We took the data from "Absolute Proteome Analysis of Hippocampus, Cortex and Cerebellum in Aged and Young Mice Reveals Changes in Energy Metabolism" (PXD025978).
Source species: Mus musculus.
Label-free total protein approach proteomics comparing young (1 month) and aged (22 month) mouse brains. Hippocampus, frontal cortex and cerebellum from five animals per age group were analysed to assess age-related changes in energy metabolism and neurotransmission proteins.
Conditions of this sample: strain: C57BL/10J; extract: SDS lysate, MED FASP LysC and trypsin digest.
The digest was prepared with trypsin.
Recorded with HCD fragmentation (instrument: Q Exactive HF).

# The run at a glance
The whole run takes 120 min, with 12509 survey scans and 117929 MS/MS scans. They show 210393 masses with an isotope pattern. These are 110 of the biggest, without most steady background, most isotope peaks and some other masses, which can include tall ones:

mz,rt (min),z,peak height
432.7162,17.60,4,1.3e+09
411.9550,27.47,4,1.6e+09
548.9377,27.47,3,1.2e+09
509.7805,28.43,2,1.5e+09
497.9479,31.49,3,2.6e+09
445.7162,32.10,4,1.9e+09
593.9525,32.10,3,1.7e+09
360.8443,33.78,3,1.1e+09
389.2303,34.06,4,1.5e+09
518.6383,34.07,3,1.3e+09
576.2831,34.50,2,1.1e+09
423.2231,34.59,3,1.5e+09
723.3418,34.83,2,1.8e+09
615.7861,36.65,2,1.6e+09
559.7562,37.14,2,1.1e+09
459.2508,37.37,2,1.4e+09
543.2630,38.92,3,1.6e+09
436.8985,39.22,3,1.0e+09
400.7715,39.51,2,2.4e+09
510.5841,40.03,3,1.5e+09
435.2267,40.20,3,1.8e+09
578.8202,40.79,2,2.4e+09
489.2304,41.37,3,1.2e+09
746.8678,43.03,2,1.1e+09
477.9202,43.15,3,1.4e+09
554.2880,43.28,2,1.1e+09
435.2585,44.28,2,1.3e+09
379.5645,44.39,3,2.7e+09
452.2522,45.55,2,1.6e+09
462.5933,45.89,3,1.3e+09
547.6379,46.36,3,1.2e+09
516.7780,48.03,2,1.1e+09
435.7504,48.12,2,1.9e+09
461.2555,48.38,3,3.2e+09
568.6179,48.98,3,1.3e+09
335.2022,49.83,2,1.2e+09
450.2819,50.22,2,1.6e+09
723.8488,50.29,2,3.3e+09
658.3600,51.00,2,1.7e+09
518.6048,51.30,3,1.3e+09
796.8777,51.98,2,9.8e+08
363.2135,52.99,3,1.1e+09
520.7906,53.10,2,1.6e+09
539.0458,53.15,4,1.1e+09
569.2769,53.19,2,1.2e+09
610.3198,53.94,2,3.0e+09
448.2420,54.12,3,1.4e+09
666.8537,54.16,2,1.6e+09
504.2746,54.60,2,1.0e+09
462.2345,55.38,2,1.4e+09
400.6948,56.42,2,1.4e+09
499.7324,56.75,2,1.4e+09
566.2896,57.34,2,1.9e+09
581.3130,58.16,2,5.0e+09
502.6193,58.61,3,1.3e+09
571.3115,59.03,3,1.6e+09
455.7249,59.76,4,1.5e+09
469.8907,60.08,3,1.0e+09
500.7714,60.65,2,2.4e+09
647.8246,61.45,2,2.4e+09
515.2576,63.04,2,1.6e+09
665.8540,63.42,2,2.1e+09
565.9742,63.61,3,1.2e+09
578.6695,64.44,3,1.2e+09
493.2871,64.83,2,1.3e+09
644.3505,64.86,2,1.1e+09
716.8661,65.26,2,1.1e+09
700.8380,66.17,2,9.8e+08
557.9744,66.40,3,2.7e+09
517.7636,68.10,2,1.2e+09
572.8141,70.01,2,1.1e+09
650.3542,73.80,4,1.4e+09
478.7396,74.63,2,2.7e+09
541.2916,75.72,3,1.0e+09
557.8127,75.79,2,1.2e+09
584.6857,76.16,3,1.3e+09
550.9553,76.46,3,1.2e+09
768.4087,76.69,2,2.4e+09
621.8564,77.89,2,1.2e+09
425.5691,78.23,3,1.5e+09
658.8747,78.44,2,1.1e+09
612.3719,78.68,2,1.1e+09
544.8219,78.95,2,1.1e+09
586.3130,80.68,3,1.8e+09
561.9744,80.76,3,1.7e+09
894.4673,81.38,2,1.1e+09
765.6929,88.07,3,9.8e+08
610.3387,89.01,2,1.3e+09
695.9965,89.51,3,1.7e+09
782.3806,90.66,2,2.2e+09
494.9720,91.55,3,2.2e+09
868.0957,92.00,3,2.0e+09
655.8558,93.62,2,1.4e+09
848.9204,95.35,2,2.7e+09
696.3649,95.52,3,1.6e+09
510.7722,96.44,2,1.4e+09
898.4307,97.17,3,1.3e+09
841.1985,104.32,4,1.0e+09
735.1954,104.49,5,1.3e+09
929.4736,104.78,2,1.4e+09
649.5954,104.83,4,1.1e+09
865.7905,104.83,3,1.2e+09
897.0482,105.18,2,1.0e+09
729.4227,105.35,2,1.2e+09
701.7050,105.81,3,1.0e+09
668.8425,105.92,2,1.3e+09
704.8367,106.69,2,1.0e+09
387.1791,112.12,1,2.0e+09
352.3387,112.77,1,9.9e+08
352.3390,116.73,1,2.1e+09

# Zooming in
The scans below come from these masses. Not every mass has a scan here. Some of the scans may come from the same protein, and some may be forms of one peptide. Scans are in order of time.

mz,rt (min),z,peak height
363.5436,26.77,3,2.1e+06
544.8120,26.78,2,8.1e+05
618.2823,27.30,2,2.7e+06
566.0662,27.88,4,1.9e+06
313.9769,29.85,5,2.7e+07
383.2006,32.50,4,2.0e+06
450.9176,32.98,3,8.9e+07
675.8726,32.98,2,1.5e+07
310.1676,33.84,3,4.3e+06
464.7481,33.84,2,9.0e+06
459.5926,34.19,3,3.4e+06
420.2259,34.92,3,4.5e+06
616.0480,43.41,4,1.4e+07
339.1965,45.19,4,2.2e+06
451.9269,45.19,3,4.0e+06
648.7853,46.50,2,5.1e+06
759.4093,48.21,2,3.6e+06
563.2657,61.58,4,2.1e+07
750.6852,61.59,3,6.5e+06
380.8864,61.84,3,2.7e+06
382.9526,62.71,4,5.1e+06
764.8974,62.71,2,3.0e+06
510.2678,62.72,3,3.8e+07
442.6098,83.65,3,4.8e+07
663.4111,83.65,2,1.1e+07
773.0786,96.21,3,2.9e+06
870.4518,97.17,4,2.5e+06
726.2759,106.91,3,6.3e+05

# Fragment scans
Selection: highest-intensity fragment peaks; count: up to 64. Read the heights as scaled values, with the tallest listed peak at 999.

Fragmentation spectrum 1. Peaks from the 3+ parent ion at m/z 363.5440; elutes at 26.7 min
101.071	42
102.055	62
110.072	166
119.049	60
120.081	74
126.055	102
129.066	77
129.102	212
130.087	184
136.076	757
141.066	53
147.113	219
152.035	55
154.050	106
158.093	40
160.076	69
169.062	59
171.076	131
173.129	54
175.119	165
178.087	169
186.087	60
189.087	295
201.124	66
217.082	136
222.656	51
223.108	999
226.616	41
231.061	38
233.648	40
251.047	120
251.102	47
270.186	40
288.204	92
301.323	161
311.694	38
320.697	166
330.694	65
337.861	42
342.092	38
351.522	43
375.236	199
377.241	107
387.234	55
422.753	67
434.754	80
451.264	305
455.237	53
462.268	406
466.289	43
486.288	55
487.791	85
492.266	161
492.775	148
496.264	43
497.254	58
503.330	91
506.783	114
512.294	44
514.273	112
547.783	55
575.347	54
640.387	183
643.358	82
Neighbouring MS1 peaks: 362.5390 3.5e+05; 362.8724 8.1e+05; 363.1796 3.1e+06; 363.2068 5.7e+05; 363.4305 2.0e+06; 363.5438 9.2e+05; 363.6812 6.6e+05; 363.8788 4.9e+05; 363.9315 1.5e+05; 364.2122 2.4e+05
Interpreted peaks:
- 158.09: a2
- 169.06: b2-NH3
- 175.12: y1
- 186.09: b2
- 288.20: y2
- 375.24: y3
- 462.27: y4
- 487.79: y9^2
- 496.26: b5-H2O
- 514.27: b5
- 575.35: y5
Peptide: NARATLSSIR
Reliability: 0.99
Could also be: none in contention
From: Large ribosomal subunit protein eL28 (Rpl28, P41105)

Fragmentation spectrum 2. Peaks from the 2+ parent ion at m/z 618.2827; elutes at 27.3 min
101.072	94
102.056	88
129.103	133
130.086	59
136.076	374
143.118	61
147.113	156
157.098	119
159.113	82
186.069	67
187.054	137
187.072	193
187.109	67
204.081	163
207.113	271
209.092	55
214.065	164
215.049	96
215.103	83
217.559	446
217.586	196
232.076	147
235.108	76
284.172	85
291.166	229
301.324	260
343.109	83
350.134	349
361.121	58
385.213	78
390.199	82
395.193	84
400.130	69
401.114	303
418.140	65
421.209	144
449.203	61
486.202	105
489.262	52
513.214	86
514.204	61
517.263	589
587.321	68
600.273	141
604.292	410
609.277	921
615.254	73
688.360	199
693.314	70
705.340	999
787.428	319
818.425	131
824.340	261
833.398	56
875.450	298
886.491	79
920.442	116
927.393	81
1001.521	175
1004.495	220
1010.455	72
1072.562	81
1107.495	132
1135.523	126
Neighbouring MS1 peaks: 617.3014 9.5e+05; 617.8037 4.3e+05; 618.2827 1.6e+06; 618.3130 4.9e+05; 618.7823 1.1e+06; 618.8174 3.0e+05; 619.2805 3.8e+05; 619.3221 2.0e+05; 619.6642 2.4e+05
Interpreted peaks:
- 101.07: a1
- 102.06: immonium E
- 129.10: y1-H2O
- 130.09: y1-NH3
- 147.11: y1
- 187.07: int(EG)
- 204.08: a2
- 214.07: b2-H2O
- 215.05: b2-NH3
- 232.08: b2
- 291.17: y3
- 343.11: b3-H2O
- 361.12: b3
- 400.13: b4-H2O
- 401.11: b4-NH3
- 418.14: b4
- 513.21: b5-H2O
- 514.20: b5-NH3
- 517.26: y5
- 604.29: y6
- 609.28: parent-H2O^2
- 615.25: b6-NH3
- 705.34: y7
- 818.43: y8
- 875.45: y9
- 927.39: b9-H2O
- 1004.50: y10
- 1107.50: y11
Peptide: QCEGITSPEGSK
Reliability: 0.99
Could also be: none in contention
From: Protein phosphatase methylesterase 1 (Ppme1, Q8BVQ5)

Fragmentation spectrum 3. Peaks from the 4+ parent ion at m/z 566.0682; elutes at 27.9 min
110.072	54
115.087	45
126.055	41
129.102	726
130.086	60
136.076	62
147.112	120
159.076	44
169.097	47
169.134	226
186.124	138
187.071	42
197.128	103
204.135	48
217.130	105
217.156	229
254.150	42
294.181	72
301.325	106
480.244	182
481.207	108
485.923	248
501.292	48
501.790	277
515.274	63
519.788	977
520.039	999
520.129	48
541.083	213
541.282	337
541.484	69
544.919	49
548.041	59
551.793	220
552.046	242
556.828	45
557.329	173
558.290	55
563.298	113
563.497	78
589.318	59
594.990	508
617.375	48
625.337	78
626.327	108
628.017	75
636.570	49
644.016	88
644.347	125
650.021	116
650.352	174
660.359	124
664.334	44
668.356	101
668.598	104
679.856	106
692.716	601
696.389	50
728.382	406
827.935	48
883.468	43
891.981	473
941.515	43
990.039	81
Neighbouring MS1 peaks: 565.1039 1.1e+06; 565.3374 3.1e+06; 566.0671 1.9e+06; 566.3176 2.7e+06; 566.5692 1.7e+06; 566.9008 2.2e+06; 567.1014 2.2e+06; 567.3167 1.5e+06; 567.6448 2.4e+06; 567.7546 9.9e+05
Interpreted peaks:
- 129.10: y1-H2O
- 130.09: y1-NH3
- 147.11: y1
- 169.10: b2-NH3
- 186.12: b2
- 204.14: y2
- 294.18: int(PPV)
- 519.79: y21^4
- 520.04: y21^4 isotope
- 594.99: y18^3
- 628.02: y19^3
- 660.36: y20^3
- 692.72: y21^3
- 883.47: y18-NH3^2
- 891.98: y18^2
- 941.52: y19^2
- 990.04: y20^2
Peptide: GKPPVPNSTVSARGQRSVPAAGK
Reliability: 0.80
Could also be: none in contention
From: Treacle protein (Tcof1, O08784), if the peptide is right

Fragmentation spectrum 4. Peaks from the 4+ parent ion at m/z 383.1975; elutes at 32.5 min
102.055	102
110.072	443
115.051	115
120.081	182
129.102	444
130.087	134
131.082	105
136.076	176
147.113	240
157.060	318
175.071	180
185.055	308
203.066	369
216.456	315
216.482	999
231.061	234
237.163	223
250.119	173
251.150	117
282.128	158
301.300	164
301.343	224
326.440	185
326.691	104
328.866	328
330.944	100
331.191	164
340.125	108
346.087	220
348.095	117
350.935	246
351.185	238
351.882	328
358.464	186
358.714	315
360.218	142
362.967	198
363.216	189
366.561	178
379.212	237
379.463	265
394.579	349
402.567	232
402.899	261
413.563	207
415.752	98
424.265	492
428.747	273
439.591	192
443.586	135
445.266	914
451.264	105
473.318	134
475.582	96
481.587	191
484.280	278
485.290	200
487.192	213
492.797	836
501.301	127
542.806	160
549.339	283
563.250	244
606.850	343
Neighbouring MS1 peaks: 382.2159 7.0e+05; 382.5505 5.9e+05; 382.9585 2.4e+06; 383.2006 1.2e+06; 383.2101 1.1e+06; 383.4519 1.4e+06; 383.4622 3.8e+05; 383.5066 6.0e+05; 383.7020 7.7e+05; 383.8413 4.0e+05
Interpreted peaks:
- 110.07: immonium H
- 120.08: immonium F
- 129.10: y1-H2O
- 130.09: y1-NH3
- 147.11: y1
- 175.07: a2
- 185.06: b2-H2O
- 203.07: b2
- 328.87: y7^3
- 346.09: int(DDD)
- 366.56: y8^3
- 415.75: y6-NH3^2
- 424.27: y6^2
- 481.59: y11^3
- 484.28: y7-NH3^2
- 492.80: y7^2
- 549.34: y8^2
- 606.85: y9^2
Peptide: SDDDIHLQFRRK
Reliability: 0.75
Could also be: none in contention
From: Protein N-terminal glutamine amidohydrolase (Ntaq1, Q80WB5), if the peptide is right

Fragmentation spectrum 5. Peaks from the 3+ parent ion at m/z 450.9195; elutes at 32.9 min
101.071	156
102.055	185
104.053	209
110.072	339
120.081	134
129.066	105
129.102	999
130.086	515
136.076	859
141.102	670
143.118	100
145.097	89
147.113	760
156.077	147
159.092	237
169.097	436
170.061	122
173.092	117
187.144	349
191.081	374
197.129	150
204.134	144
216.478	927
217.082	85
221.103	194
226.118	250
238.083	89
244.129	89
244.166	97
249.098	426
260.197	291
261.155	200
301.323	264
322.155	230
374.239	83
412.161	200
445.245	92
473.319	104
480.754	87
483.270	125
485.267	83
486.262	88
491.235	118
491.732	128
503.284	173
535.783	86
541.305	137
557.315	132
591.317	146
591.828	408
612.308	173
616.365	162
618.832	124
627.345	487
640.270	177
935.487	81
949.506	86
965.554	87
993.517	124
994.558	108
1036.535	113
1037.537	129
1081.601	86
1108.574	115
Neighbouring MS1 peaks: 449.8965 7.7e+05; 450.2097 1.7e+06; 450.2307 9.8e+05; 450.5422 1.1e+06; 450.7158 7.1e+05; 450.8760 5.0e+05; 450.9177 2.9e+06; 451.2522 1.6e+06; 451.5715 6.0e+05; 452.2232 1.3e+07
Interpreted peaks:
- 129.10: y1-H2O
- 130.09: y1-NH3
- 136.08: immonium Y
- 141.10: a2
- 147.11: y1
- 169.10: b2
- 244.13: y2-NH3
- 261.16: y2
- 374.24: y3
- 445.25: parent-NH3^3
- 541.31: y9^2
- 591.83: y10^2
- 618.83: y11-NH3^2
- 627.35: y11^2
- 1081.60: y9
Peptide: PATSYVRTTINK
Reliability: 0.99
Could also be: none in contention
From: Large ribosomal subunit protein eL28 (Rpl28, P41105)

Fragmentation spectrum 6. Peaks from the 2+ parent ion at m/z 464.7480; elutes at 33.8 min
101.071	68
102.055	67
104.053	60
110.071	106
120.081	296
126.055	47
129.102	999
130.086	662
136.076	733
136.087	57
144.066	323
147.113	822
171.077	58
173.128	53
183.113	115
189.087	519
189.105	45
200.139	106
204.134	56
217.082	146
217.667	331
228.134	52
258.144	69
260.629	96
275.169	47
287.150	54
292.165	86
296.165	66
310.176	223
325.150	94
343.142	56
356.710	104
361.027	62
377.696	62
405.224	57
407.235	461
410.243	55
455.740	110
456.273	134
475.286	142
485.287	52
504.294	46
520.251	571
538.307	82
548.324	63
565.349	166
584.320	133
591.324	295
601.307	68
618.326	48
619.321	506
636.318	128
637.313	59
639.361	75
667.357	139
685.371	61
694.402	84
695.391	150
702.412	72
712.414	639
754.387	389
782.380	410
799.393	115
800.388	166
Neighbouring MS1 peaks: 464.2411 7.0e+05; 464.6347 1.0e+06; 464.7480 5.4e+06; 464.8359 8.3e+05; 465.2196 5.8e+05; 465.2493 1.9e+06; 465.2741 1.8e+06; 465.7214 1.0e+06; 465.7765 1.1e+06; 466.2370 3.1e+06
Interpreted peaks:
- 120.08: immonium F
- 129.10: y1-H2O
- 130.09: y1-NH3
- 136.08: immonium Y
- 147.11: y1
- 189.09: a2
- 217.08: b2
- 260.63: b4^2
- 292.17: y2-H2O
- 310.18: y2
- 356.71: y5^2
- 405.22: int(TFR)
- 407.24: y6^2
- 455.74: parent-H2O^2
- 504.29: int(TFRV)
- 520.25: b4
- 548.32: y4-NH3
- 565.35: y4
- 591.32: a5
- 601.31: b5-H2O
- 619.32: b5
- 695.39: y5-NH3
- 712.41: y5
- 754.39: a6
- 782.38: b6
Peptide: DTFRVYK
Reliability: 0.99
Could also be: none in contention
From: Protein phosphatase methylesterase 1 (Ppme1, Q8BVQ5)

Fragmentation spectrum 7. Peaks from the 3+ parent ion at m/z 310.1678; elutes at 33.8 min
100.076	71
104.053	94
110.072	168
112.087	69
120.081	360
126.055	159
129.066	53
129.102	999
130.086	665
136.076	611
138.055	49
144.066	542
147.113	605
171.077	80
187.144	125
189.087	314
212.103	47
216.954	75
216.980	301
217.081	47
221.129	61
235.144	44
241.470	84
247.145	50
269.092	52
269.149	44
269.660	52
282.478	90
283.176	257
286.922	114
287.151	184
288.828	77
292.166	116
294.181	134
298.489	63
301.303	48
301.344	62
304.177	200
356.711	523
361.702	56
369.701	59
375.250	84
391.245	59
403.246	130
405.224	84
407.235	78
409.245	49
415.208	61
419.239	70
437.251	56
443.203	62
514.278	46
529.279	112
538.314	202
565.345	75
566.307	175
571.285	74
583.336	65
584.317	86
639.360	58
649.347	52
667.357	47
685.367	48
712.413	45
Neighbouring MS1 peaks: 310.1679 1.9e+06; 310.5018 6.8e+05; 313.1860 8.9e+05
Same neutral mass as scan 6, in a different charge state and at about the same time. Shared peaks include that scan's b2, y1, y4, y5, y5^2 and y6^2.
Interpreted peaks:
- 112.09: immonium R-NH3
- 120.08: immonium F
- 129.10: y1-H2O
- 130.09: y1-NH3
- 136.08: immonium Y
- 147.11: y1
- 189.09: a2
- 217.08: b2
- 283.18: y4^2
- 292.17: y2-H2O
- 356.71: y5^2
- 403.25: int(FRV)
- 405.22: int(TFR)
- 407.24: y6^2
- 409.25: y3
- 419.24: int(RVY)
- 565.35: y4
- 566.31: int(FRVY)
- 712.41: y5
Peptide: DTFRVYK
Reliability: 0.98
Could also be: none in contention
From: Protein phosphatase methylesterase 1 (Ppme1, Q8BVQ5)

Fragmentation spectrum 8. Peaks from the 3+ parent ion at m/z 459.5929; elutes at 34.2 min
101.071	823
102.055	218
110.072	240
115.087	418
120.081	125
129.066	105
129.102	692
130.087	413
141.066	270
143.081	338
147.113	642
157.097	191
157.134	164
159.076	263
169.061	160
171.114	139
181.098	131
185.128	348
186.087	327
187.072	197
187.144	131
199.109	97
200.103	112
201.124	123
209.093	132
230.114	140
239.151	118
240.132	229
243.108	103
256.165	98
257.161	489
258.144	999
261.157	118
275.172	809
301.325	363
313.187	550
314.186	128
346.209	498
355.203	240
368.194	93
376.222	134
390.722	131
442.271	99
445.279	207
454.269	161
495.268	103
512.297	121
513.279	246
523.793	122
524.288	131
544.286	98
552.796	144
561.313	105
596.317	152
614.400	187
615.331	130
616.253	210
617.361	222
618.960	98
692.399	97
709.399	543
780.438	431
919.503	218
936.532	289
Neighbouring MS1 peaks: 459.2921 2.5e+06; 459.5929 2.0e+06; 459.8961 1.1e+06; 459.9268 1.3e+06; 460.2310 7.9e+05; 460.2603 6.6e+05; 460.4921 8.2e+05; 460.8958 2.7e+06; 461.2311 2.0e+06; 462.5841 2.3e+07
Interpreted peaks:
- 101.07: immonium Q
- 110.07: immonium H
- 115.09: a2
- 129.10: y1-H2O
- 130.09: y1-NH3
- 143.08: b2
- 147.11: y1
- 157.10: int(GV)
- 157.13: int(AL-CO)
- 171.11: int(LG)
- 185.13: int(AL)
- 186.09: int(GQ)
- 230.11: int(TQ)
- 243.11: int(GQG)
- 256.17: b3
- 257.16: y2-H2O
- 258.14: y2-NH3
- 275.17: y2
- 313.19: b4
- 355.20: y6^2
- 376.22: y3
- 390.72: y7^2
- 495.27: y4-H2O
- 513.28: y4
- 523.79: y10-H2O^2
- 524.29: y10-NH3^2
- 552.80: y11-NH3^2
- 561.31: y11^2
- 709.40: y6
- 780.44: y7
- 919.50: y9-NH3
- 936.53: y9
Peptide: AALGQGVAPVHTQK
Reliability: 0.99
Could also be: none in contention
From: Treacle protein (Tcof1, O08784)

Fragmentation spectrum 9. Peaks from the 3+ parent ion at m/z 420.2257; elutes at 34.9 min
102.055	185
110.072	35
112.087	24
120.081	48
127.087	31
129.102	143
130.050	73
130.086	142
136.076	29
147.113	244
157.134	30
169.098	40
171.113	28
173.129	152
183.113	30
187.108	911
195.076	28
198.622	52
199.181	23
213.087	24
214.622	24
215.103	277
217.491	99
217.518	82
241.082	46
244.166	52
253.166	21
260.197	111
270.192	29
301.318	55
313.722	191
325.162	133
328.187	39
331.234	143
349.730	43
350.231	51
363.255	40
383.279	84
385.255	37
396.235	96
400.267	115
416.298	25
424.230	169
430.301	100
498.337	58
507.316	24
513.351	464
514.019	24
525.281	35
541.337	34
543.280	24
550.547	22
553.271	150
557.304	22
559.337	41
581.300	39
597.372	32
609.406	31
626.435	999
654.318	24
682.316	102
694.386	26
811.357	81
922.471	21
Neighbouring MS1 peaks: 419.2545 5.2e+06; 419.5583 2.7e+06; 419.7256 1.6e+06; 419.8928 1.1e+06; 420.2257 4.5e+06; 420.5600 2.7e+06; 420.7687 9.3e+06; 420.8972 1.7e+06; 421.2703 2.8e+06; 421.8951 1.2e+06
Interpreted peaks:
- 102.06: a1
- 112.09: immonium R-NH3
- 129.10: y1-H2O
- 130.09: y1-NH3
- 147.11: y1
- 260.20: y2
- 325.16: b3-H2O
- 331.23: y3
- 424.23: b4-H2O
- 430.30: y4
- 541.34: y5-H2O
- 553.27: b5-H2O
- 559.34: y5
- 682.32: b6-H2O
- 811.36: b7-H2O
Peptide: EGRVEEEVALK
Reliability: 0.99
Could also be: none in contention
From: Serine/threonine-protein phosphatase 2B catalytic subunit gamma isoform (Ppp3cc, P48455)

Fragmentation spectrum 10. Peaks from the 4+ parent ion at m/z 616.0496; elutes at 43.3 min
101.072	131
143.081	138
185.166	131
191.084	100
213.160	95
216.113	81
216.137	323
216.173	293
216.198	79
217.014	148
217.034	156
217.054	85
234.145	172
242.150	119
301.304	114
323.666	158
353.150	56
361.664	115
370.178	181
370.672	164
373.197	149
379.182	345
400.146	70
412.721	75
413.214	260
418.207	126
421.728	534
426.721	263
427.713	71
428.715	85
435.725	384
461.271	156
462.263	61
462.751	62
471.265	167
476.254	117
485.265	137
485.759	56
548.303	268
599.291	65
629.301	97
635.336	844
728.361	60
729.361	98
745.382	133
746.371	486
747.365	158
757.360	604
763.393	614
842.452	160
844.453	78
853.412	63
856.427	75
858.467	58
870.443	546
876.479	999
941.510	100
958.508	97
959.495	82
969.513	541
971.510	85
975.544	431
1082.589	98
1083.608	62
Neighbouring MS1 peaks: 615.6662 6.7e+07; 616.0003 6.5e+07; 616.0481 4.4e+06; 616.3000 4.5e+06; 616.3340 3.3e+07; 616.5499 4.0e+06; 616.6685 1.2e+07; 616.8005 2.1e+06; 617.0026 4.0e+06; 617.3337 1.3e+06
Interpreted peaks: -
Peptide: none found
Some peaks fit a peptide that may have been co-isolated: GTGREQQIVIQSSGGLSK (3+, m/z 615.67): y2 234.15, y5 461.27, y6 548.30, b6 629.30, y7 635.34, b7 757.36, y8 763.39, b8 870.44, y9 876.48, b9 969.51, y10 975.54, b10 1082.59

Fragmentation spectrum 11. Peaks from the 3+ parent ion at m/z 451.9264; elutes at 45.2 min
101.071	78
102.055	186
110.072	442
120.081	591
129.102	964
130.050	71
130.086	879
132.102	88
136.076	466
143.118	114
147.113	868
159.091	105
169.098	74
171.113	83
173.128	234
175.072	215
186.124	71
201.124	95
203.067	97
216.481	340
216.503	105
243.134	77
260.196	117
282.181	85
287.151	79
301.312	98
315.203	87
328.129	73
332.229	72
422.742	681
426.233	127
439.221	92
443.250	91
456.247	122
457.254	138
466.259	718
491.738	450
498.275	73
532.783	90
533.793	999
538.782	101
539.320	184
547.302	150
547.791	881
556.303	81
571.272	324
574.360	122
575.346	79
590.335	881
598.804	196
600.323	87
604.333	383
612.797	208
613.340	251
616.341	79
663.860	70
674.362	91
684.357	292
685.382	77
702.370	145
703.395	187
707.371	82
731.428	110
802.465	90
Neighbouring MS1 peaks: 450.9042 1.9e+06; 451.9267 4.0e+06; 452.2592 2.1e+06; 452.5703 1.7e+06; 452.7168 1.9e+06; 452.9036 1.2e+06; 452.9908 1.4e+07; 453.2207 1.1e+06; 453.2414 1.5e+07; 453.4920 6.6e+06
Interpreted peaks:
- 120.08: immonium F
- 129.10: y1-H2O
- 130.09: y1-NH3
- 136.08: immonium Y
- 147.11: y1
- 260.20: y2
- 287.15: b2-NH3
- 422.74: b7^2
- 457.25: b8-H2O^2
- 466.26: b8^2
- 538.78: b9-H2O^2
- 547.79: b9^2
- 604.33: b10^2
Peptide: FRVVRADSYLK
Reliability: 0.90
Could also be: none in contention
From: Protein N-terminal glutamine amidohydrolase (Ntaq1, Q80WB5)
Probably co-isolated: KEPALLELEGKK (3+, m/z 452.27): y3 332.23, b4 426.23, b5 539.32, y5 574.36, y6 703.40

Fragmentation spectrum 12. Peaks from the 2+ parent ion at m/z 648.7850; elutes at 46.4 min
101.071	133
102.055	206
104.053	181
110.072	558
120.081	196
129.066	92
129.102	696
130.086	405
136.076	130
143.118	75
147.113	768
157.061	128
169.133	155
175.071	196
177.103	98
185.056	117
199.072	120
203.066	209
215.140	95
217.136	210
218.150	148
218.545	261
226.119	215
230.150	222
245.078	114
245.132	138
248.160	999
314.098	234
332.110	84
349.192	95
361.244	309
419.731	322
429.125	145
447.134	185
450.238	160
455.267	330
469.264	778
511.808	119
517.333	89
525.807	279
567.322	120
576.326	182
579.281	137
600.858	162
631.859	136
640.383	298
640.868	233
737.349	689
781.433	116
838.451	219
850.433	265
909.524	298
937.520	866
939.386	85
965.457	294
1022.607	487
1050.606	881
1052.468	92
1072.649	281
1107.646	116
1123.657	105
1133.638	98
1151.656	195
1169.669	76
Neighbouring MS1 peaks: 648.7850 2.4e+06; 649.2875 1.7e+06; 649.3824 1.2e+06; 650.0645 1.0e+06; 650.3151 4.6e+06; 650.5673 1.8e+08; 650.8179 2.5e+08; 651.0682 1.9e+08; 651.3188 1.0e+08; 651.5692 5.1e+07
Interpreted peaks:
- 102.06: immonium E
- 104.05: immonium M
- 129.10: y1-H2O
- 130.09: y1-NH3
- 147.11: y1
- 175.07: a2
- 185.06: b2-H2O
- 203.07: b2
- 218.15: y2
- 314.10: b3-H2O
- 332.11: b3
- 349.19: y3
- 429.13: b4-H2O
- 447.13: b4
- 450.24: y4
- 579.28: y5
- 737.35: y7
- 850.43: y8
- 965.46: y9
Peptide: N(deam)SEDLSAETMAK
Reliability: 0.99
Could also be: none in contention
From: Protein phosphatase methylesterase 1 (Ppme1, Q8BVQ5)

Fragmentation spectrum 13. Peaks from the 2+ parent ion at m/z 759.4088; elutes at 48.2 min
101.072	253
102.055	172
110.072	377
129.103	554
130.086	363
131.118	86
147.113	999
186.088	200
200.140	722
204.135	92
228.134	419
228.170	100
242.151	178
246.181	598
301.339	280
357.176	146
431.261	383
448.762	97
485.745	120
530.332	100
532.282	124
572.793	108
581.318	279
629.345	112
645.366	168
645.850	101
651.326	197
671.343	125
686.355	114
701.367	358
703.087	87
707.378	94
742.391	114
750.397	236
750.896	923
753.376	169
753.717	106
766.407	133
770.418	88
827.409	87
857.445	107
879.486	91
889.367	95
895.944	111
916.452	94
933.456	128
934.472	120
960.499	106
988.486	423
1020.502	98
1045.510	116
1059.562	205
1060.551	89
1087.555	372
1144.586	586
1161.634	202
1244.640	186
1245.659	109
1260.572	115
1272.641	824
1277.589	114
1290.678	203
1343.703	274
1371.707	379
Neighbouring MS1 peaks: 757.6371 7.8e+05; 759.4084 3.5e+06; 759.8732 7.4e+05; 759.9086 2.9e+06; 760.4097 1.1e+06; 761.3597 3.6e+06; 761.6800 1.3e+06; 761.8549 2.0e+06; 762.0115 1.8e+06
Interpreted peaks:
- 101.07: immonium Q
- 102.06: immonium E
- 129.10: y1-H2O
- 130.09: y1-NH3
- 147.11: y1
- 186.09: int(GQ)
- 200.14: a2
- 228.13: b2
- 228.17: y2-H2O
- 246.18: y2
- 357.18: b3
- 431.26: y4
- 485.75: b9-H2O^2
- 530.33: y5
- 572.79: b11^2
- 581.32: y11^2
- 645.85: y12^2
- 671.34: b6
- 686.36: b13^2
- 750.40: parent-H2O^2
- 750.90: parent-NH3^2
- 753.38: b7-NH3
- 770.42: b7
- 857.45: b8
- 960.50: a9
- 988.49: b9
- 1059.56: a10
- 1087.56: b10
- 1144.59: b11
- 1161.63: y11
- 1244.64: a12
- 1272.64: b12
- 1290.68: y12
- 1343.70: a13
- 1371.71: b13
Peptide: NLESARVSMVGQVK
Reliability: 0.99
Could also be: none in contention
From: Protein phosphatase methylesterase 1 (Ppme1, Q8BVQ5)

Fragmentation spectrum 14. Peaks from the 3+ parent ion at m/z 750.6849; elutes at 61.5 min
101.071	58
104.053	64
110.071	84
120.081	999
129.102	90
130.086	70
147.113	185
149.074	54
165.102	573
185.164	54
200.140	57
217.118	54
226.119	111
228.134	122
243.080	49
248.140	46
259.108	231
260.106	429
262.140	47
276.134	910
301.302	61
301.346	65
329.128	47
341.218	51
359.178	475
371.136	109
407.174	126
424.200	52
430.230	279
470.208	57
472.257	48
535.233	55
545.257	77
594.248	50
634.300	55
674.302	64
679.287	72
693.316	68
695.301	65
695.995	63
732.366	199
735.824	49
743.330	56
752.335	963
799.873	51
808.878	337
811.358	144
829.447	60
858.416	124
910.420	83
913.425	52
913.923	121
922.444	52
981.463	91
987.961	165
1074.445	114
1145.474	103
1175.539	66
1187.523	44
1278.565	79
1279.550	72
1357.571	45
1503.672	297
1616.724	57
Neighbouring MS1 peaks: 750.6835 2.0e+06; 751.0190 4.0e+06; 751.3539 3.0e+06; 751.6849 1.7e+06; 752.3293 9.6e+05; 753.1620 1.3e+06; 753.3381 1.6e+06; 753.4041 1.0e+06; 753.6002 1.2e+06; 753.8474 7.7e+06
Interpreted peaks:
- 101.07: immonium Q
- 104.05: immonium M
- 110.07: immonium H
- 120.08: immonium F
- 129.10: y1-H2O
- 130.09: y1-NH3
- 147.11: y1
- 200.14: int(QV-CO)
- 226.12: int(PQ)
- 228.13: int(QV)
- 248.14: a2
- 259.11: b2-NH3
- 260.11: int(QM)
- 262.14: y2
- 276.13: b2
- 329.13: int(PQC)
- 341.22: int(QVL)
- 407.17: b3
- 430.23: y4
- 472.26: int(MQVL)
- 535.23: b4
- 545.26: y5
- 594.25: int(PQCGHA)
- 634.30: b5
- 674.30: y6
- 695.30: y13-NH3^2
- 743.33: y14-H2O^2
- 752.34: y14^2
- 799.87: y15-H2O^2
- 808.88: y15^2
- 811.36: y7
- 858.42: y16^2
- 910.42: y8
- 913.92: y17-NH3^2
- 922.44: y17^2
- 981.46: y9
- 987.96: y18^2
- 1175.54: y11
- 1503.67: y14
Peptide: FQMQVLPQCGHAVHEDAPDK
Reliability: 0.99
Could also be: none in contention
From: Protein phosphatase methylesterase 1 (Ppme1, Q8BVQ5)

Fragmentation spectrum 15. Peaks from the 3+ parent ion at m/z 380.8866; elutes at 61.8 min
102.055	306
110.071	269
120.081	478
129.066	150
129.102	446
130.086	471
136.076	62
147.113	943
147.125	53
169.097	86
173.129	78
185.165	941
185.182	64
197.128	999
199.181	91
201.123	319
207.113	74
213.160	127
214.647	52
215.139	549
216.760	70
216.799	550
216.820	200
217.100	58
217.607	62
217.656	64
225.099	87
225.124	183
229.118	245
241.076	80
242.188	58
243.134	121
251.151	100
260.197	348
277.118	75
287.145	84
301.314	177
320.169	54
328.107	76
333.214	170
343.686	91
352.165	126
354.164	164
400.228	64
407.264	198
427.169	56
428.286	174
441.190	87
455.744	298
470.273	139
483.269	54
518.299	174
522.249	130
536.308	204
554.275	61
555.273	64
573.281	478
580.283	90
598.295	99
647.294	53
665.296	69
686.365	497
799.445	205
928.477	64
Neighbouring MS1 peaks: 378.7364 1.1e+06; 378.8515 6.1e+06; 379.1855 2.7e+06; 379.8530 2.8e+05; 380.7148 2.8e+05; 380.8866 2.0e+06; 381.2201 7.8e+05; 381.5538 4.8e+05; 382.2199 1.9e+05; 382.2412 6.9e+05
Interpreted peaks:
- 102.06: immonium E
- 110.07: immonium H
- 129.10: y1-H2O
- 130.09: y1-NH3
- 147.11: y1
- 185.17: a2
- 213.16: b2
- 287.15: y5^2
- 328.11: int(CHS)
- 333.21: y3
- 343.69: y6^2
- 400.23: y7^2
- 441.19: int(LCHS)
- 455.74: y8-H2O^2
- 470.27: y4
- 555.27: y5-H2O
- 573.28: y5
- 686.37: y6
- 799.45: y7
Peptide: LVELLCHSVK
Reliability: 0.99
Could also be: none in contention
From: Podocalyxin (Podxl, Q9R0M4)

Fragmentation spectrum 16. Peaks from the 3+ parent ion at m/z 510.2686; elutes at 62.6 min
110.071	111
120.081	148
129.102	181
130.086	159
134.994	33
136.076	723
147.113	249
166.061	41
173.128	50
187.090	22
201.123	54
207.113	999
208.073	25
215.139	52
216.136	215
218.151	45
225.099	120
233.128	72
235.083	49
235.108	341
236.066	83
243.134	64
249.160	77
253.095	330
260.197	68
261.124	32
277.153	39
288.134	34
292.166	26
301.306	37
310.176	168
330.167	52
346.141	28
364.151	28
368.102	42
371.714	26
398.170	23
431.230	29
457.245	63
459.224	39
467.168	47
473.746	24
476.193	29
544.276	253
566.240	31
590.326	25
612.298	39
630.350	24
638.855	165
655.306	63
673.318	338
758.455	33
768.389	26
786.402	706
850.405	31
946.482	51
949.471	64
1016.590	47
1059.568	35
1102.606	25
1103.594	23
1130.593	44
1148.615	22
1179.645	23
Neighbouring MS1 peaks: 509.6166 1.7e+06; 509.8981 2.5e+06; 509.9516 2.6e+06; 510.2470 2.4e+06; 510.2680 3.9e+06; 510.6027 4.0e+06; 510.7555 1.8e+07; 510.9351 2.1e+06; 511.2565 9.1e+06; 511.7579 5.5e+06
Interpreted peaks:
- 110.07: immonium H
- 129.10: y1-H2O
- 130.09: y1-NH3
- 136.08: immonium Y
- 147.11: y1
- 201.12: y2-NH3
- 218.15: y2
- 225.10: a2
- 235.08: b2-H2O
- 253.10: b2
- 590.33: y9^2
- 630.35: y10-NH3^2
- 638.86: y10^2
- 1016.59: y8
- 1179.65: y9
Peptide: DHPYTWRIELAK
Reliability: 0.90
Could also be: none in contention
From: Protein phosphatase methylesterase 1 (Ppme1, Q8BVQ5)
Probably co-isolated: AYLESFYK (2+, m/z 510.75): b2 235.11, y2 310.18, y3 457.25, y4 544.28, y5 673.32, y6 786.40, y7 949.47

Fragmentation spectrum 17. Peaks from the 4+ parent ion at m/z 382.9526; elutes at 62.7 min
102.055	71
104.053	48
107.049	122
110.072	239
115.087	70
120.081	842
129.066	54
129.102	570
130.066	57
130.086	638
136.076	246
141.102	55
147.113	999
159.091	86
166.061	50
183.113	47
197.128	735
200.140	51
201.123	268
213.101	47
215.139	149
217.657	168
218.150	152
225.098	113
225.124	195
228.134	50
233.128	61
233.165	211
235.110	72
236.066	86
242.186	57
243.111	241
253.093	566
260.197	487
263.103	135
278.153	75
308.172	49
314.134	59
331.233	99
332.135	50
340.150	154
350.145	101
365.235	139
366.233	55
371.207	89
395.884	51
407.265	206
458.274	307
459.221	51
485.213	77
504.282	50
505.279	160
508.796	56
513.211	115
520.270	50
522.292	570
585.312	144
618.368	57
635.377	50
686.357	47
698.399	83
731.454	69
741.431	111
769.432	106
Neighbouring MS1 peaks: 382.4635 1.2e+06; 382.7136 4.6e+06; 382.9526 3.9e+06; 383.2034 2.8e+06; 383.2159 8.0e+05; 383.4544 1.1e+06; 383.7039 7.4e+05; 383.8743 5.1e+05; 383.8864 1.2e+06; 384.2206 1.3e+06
The same neutral mass as scan 16, in a different charge state and at about the same time. Recurring here: that scan's b2, y1 and y2.
Interpreted peaks:
- 102.06: immonium E
- 110.07: immonium H
- 129.10: y1-H2O
- 130.09: y1-NH3
- 136.08: immonium Y
- 147.11: y1
- 159.09: immonium W
- 200.14: y2-H2O
- 201.12: y2-NH3
- 218.15: y2
- 225.10: a2
- 253.09: b2
- 331.23: y3
- 332.14: b3-H2O
- 350.15: b3
- 365.24: y6^2
- 458.27: y7^2
- 485.21: a4
- 508.80: y8^2
- 513.21: b4
- 585.31: int(WRIE)
Peptide: DHPYTWRIELAK
Reliability: 0.99
Could also be: none in contention
From: Protein phosphatase methylesterase 1 (Ppme1, Q8BVQ5)

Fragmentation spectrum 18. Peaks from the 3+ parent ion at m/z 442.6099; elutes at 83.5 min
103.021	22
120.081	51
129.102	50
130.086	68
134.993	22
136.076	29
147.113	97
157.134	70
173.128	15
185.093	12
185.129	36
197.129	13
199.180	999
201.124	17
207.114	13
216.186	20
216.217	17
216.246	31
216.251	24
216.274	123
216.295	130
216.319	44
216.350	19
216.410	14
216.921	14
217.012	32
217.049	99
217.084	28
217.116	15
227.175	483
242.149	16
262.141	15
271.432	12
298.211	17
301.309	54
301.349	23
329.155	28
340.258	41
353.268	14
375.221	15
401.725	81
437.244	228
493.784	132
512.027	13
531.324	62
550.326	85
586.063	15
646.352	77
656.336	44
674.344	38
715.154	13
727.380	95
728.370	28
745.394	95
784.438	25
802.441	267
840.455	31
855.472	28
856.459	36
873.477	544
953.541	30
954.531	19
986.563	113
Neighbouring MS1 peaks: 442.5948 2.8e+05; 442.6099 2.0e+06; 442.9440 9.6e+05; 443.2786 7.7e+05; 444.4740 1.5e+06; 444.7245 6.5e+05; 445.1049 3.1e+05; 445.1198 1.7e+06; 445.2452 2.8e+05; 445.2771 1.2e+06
Interpreted peaks:
- 129.10: y1-H2O
- 130.09: y1-NH3
- 147.11: y1
- 157.13: int(LA-CO)
- 185.13: int(LA)
- 199.18: a2
- 227.18: b2
- 242.15: int(LAG)
- 262.14: y2
- 298.21: int(LLA)
- 340.26: b3
- 375.22: y3
- 401.73: y7^2
- 437.24: y8^2
- 493.78: y9^2
- 531.32: y4
- 550.33: y10^2
- 646.35: y5
- 784.44: y7-H2O
- 802.44: y7
- 855.47: y8-H2O
- 856.46: y8-NH3
- 873.48: y8
- 986.56: y9
Peptide: LLLLAGVDRLDK
Reliability: 0.99
Could also be: none in contention
From: Protein phosphatase methylesterase 1 (Ppme1, Q8BVQ5)

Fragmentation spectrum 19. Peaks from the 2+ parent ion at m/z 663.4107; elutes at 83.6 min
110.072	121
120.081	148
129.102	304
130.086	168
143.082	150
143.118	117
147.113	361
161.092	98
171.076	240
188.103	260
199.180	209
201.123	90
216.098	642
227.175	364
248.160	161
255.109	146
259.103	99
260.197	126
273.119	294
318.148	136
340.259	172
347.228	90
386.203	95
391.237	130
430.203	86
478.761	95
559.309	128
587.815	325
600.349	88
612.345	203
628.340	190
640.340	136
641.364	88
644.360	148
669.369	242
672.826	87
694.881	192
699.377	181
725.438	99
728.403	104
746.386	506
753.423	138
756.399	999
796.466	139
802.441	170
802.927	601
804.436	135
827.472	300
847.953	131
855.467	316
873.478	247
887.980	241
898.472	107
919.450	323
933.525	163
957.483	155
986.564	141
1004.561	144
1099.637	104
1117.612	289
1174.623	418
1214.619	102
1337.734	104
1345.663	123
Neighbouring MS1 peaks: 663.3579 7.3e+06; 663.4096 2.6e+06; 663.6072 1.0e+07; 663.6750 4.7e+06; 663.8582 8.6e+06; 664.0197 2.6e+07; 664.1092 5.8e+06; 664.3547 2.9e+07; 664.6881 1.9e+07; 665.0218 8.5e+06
Same neutral mass as scan 18, in a different charge state and at about the same time. The peaks in common include that scan's b2, b3, y1, y7, y8 and y9.
Interpreted peaks:
- 129.10: y1-H2O
- 130.09: y1-NH3
- 147.11: y1
- 199.18: a2
- 227.18: b2
- 340.26: b3
- 628.34: y5-H2O
- 802.44: y7
- 855.47: y8-H2O
- 873.48: y8
- 986.56: y9
- 1099.64: y10
Peptide: LLLLAGVDRLDK
Reliability: 0.90
Could also be: none in contention
From: Protein phosphatase methylesterase 1 (Ppme1, Q8BVQ5)
Probably co-isolated: NTGIICTIGPASRSVEMLK (3+, m/z 664.02): b2 216.10, y2 260.20, b3 273.12, b4 386.20, y3 391.24, y11 1174.62

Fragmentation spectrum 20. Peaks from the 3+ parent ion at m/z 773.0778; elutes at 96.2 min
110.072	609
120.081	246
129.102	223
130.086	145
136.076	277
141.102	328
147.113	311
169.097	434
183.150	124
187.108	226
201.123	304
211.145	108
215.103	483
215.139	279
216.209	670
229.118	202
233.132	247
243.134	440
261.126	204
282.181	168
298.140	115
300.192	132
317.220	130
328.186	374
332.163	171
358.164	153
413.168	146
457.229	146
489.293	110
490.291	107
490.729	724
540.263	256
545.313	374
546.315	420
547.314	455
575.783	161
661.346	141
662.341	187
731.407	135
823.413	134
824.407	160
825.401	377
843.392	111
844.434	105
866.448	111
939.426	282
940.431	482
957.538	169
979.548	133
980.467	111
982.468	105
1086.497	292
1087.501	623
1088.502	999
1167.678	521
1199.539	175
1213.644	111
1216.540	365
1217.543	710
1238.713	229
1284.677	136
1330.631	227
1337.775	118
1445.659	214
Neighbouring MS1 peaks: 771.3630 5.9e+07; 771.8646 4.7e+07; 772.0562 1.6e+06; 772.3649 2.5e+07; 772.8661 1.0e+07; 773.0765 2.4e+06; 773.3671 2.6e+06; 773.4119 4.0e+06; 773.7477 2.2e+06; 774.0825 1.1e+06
Interpreted peaks:
- 110.07: immonium H
- 129.10: y1-H2O
- 130.09: y1-NH3
- 141.10: a2
- 147.11: y1
- 169.10: b2
- 282.18: int(API)
- 298.14: b3
- 300.19: y3-NH3
- 317.22: y3
- 358.16: int(EDL)
- 413.17: b4
- 490.73: b9^2
- 540.26: b10^2
- 575.78: b11^2
- 843.39: b8
- 957.54: y9
- 1167.68: y11
- 1238.71: y12
- 1337.78: y13
Peptide: PAEDLCTLHVAPILDNQAVAVK
Reliability: 0.90
Could also be: none in contention
From: Podocalyxin (Podxl, Q9R0M4)

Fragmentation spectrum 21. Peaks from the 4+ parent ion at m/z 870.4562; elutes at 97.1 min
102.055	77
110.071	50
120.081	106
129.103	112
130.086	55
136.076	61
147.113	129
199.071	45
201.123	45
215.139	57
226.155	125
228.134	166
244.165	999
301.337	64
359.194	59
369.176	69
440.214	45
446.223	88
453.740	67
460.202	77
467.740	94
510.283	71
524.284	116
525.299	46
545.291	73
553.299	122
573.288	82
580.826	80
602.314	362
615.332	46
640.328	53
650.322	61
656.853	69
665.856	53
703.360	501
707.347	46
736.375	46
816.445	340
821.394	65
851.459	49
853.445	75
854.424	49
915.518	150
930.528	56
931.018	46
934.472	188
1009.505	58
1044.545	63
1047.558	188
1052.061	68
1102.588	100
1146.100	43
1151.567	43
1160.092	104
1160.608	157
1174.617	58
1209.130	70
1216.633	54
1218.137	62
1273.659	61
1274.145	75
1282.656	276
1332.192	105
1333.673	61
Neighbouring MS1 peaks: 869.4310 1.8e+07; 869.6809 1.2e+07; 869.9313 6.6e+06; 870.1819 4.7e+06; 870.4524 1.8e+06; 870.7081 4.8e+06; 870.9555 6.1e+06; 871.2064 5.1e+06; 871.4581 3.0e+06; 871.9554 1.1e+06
Interpreted peaks:
- 102.06: immonium E
- 110.07: immonium H
- 129.10: y1-H2O
- 130.09: y1-NH3
- 147.11: y1
- 201.12: int(LS)
- 215.14: int(TL)
- 226.16: y2-H2O
- 228.13: b2
- 244.17: y2
- 359.19: y3
- 446.22: y4
- 467.74: b9^2
- 524.28: b10^2
- 545.29: y5
- 580.83: b11^2
- 602.31: y6
- 615.33: b12-H2O^2
- 650.32: b6
- 665.86: b13-H2O^2
- 703.36: y7
- 707.35: b7
- 816.45: y8
- 821.39: b8
- 915.52: y9
- 930.53: b17^2
- 934.47: b9
- 1009.51: y19^2
- 1044.55: y10
- 1047.56: b10
- 1052.06: b19^2
- 1102.59: b20^2
- 1146.10: b21^2
- 1151.57: y22-NH3^2
- 1160.09: y22^2
- 1174.62: b22^2
- 1209.13: b23-H2O^2
- 1216.63: y23^2
- 1218.14: b23^2
- 1273.66: b24-H2O^2
- 1274.15: b24-NH3^2
- 1282.66: b24^2
- 1332.19: b25^2
Peptide: VQVDAHGNILLSTLEIRNETSGSEVLTGVSDPK
Reliability: 0.99
Could also be: none in contention
From: Gamma-aminobutyric acid receptor subunit beta-1 (Gabrb1, P50571)

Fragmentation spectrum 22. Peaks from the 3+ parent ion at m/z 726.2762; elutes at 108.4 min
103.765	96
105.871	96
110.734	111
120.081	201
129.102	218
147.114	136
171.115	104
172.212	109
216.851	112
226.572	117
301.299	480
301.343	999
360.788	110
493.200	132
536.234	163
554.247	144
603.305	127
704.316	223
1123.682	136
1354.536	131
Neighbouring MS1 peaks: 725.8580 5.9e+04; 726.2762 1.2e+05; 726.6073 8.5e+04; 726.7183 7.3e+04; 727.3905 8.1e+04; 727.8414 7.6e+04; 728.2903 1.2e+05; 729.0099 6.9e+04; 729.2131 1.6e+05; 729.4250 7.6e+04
Interpreted peaks: -
Peptide: unassigned

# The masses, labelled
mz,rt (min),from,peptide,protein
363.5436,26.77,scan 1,NARATLSSIR,Rpl28
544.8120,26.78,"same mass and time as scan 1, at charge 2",NARATLSSIR,Rpl28
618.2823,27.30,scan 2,QCEGITSPEGSK,Ppme1
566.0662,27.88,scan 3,GKPPVPNSTVSARGQRSVPAAGK (uncertain),"Tcof1, if the peptide is right"
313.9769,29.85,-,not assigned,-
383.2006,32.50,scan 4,SDDDIHLQFRRK (uncertain),"Ntaq1, if the peptide is right"
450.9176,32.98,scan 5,PATSYVRTTINK,Rpl28
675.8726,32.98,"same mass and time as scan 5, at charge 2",PATSYVRTTINK,Rpl28
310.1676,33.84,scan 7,DTFRVYK,Ppme1
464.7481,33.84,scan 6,DTFRVYK,Ppme1
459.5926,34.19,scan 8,AALGQGVAPVHTQK,Tcof1
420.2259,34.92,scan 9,EGRVEEEVALK,Ppp3cc
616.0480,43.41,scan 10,not assigned,-
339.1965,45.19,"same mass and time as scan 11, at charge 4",FRVVRADSYLK,Ntaq1
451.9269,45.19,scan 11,FRVVRADSYLK,Ntaq1
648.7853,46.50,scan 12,N(deam)SEDLSAETMAK,Ppme1
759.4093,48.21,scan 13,NLESARVSMVGQVK,Ppme1
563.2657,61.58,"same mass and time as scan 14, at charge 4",FQMQVLPQCGHAVHEDAPDK,Ppme1
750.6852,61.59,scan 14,FQMQVLPQCGHAVHEDAPDK,Ppme1
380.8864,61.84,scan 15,LVELLCHSVK,Podxl
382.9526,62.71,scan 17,DHPYTWRIELAK,Ppme1
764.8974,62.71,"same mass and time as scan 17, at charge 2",DHPYTWRIELAK,Ppme1
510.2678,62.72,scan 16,DHPYTWRIELAK,Ppme1
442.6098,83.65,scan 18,LLLLAGVDRLDK,Ppme1
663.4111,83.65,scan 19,LLLLAGVDRLDK,Ppme1
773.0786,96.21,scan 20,PAEDLCTLHVAPILDNQAVAVK,Podxl
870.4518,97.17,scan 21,VQVDAHGNILLSTLEIRNETSGSEVLTGVSDPK,Gabrb1
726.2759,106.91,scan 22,not assigned,-

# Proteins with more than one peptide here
- Scans 1 and 5: 2 peptides of Large ribosomal subunit protein eL28 (Rpl28, P41105). These scans cover residues 73-94 of its 137 residues.
- Scans 2, 6, 7, 12, 13, 14, 16, 17, 18 and 19: 7 peptides of Protein phosphatase methylesterase 1 (Ppme1, Q8BVQ5). These scans cover residues 65-71, 122-133, 223-248, 282-293, 317-328 and 339-358 of its 386 residues.
- Scans 15 and 20: 2 peptides of Podocalyxin (Podxl, Q9R0M4). These scans cover residues 321-330 and 335-356 of its 503 residues.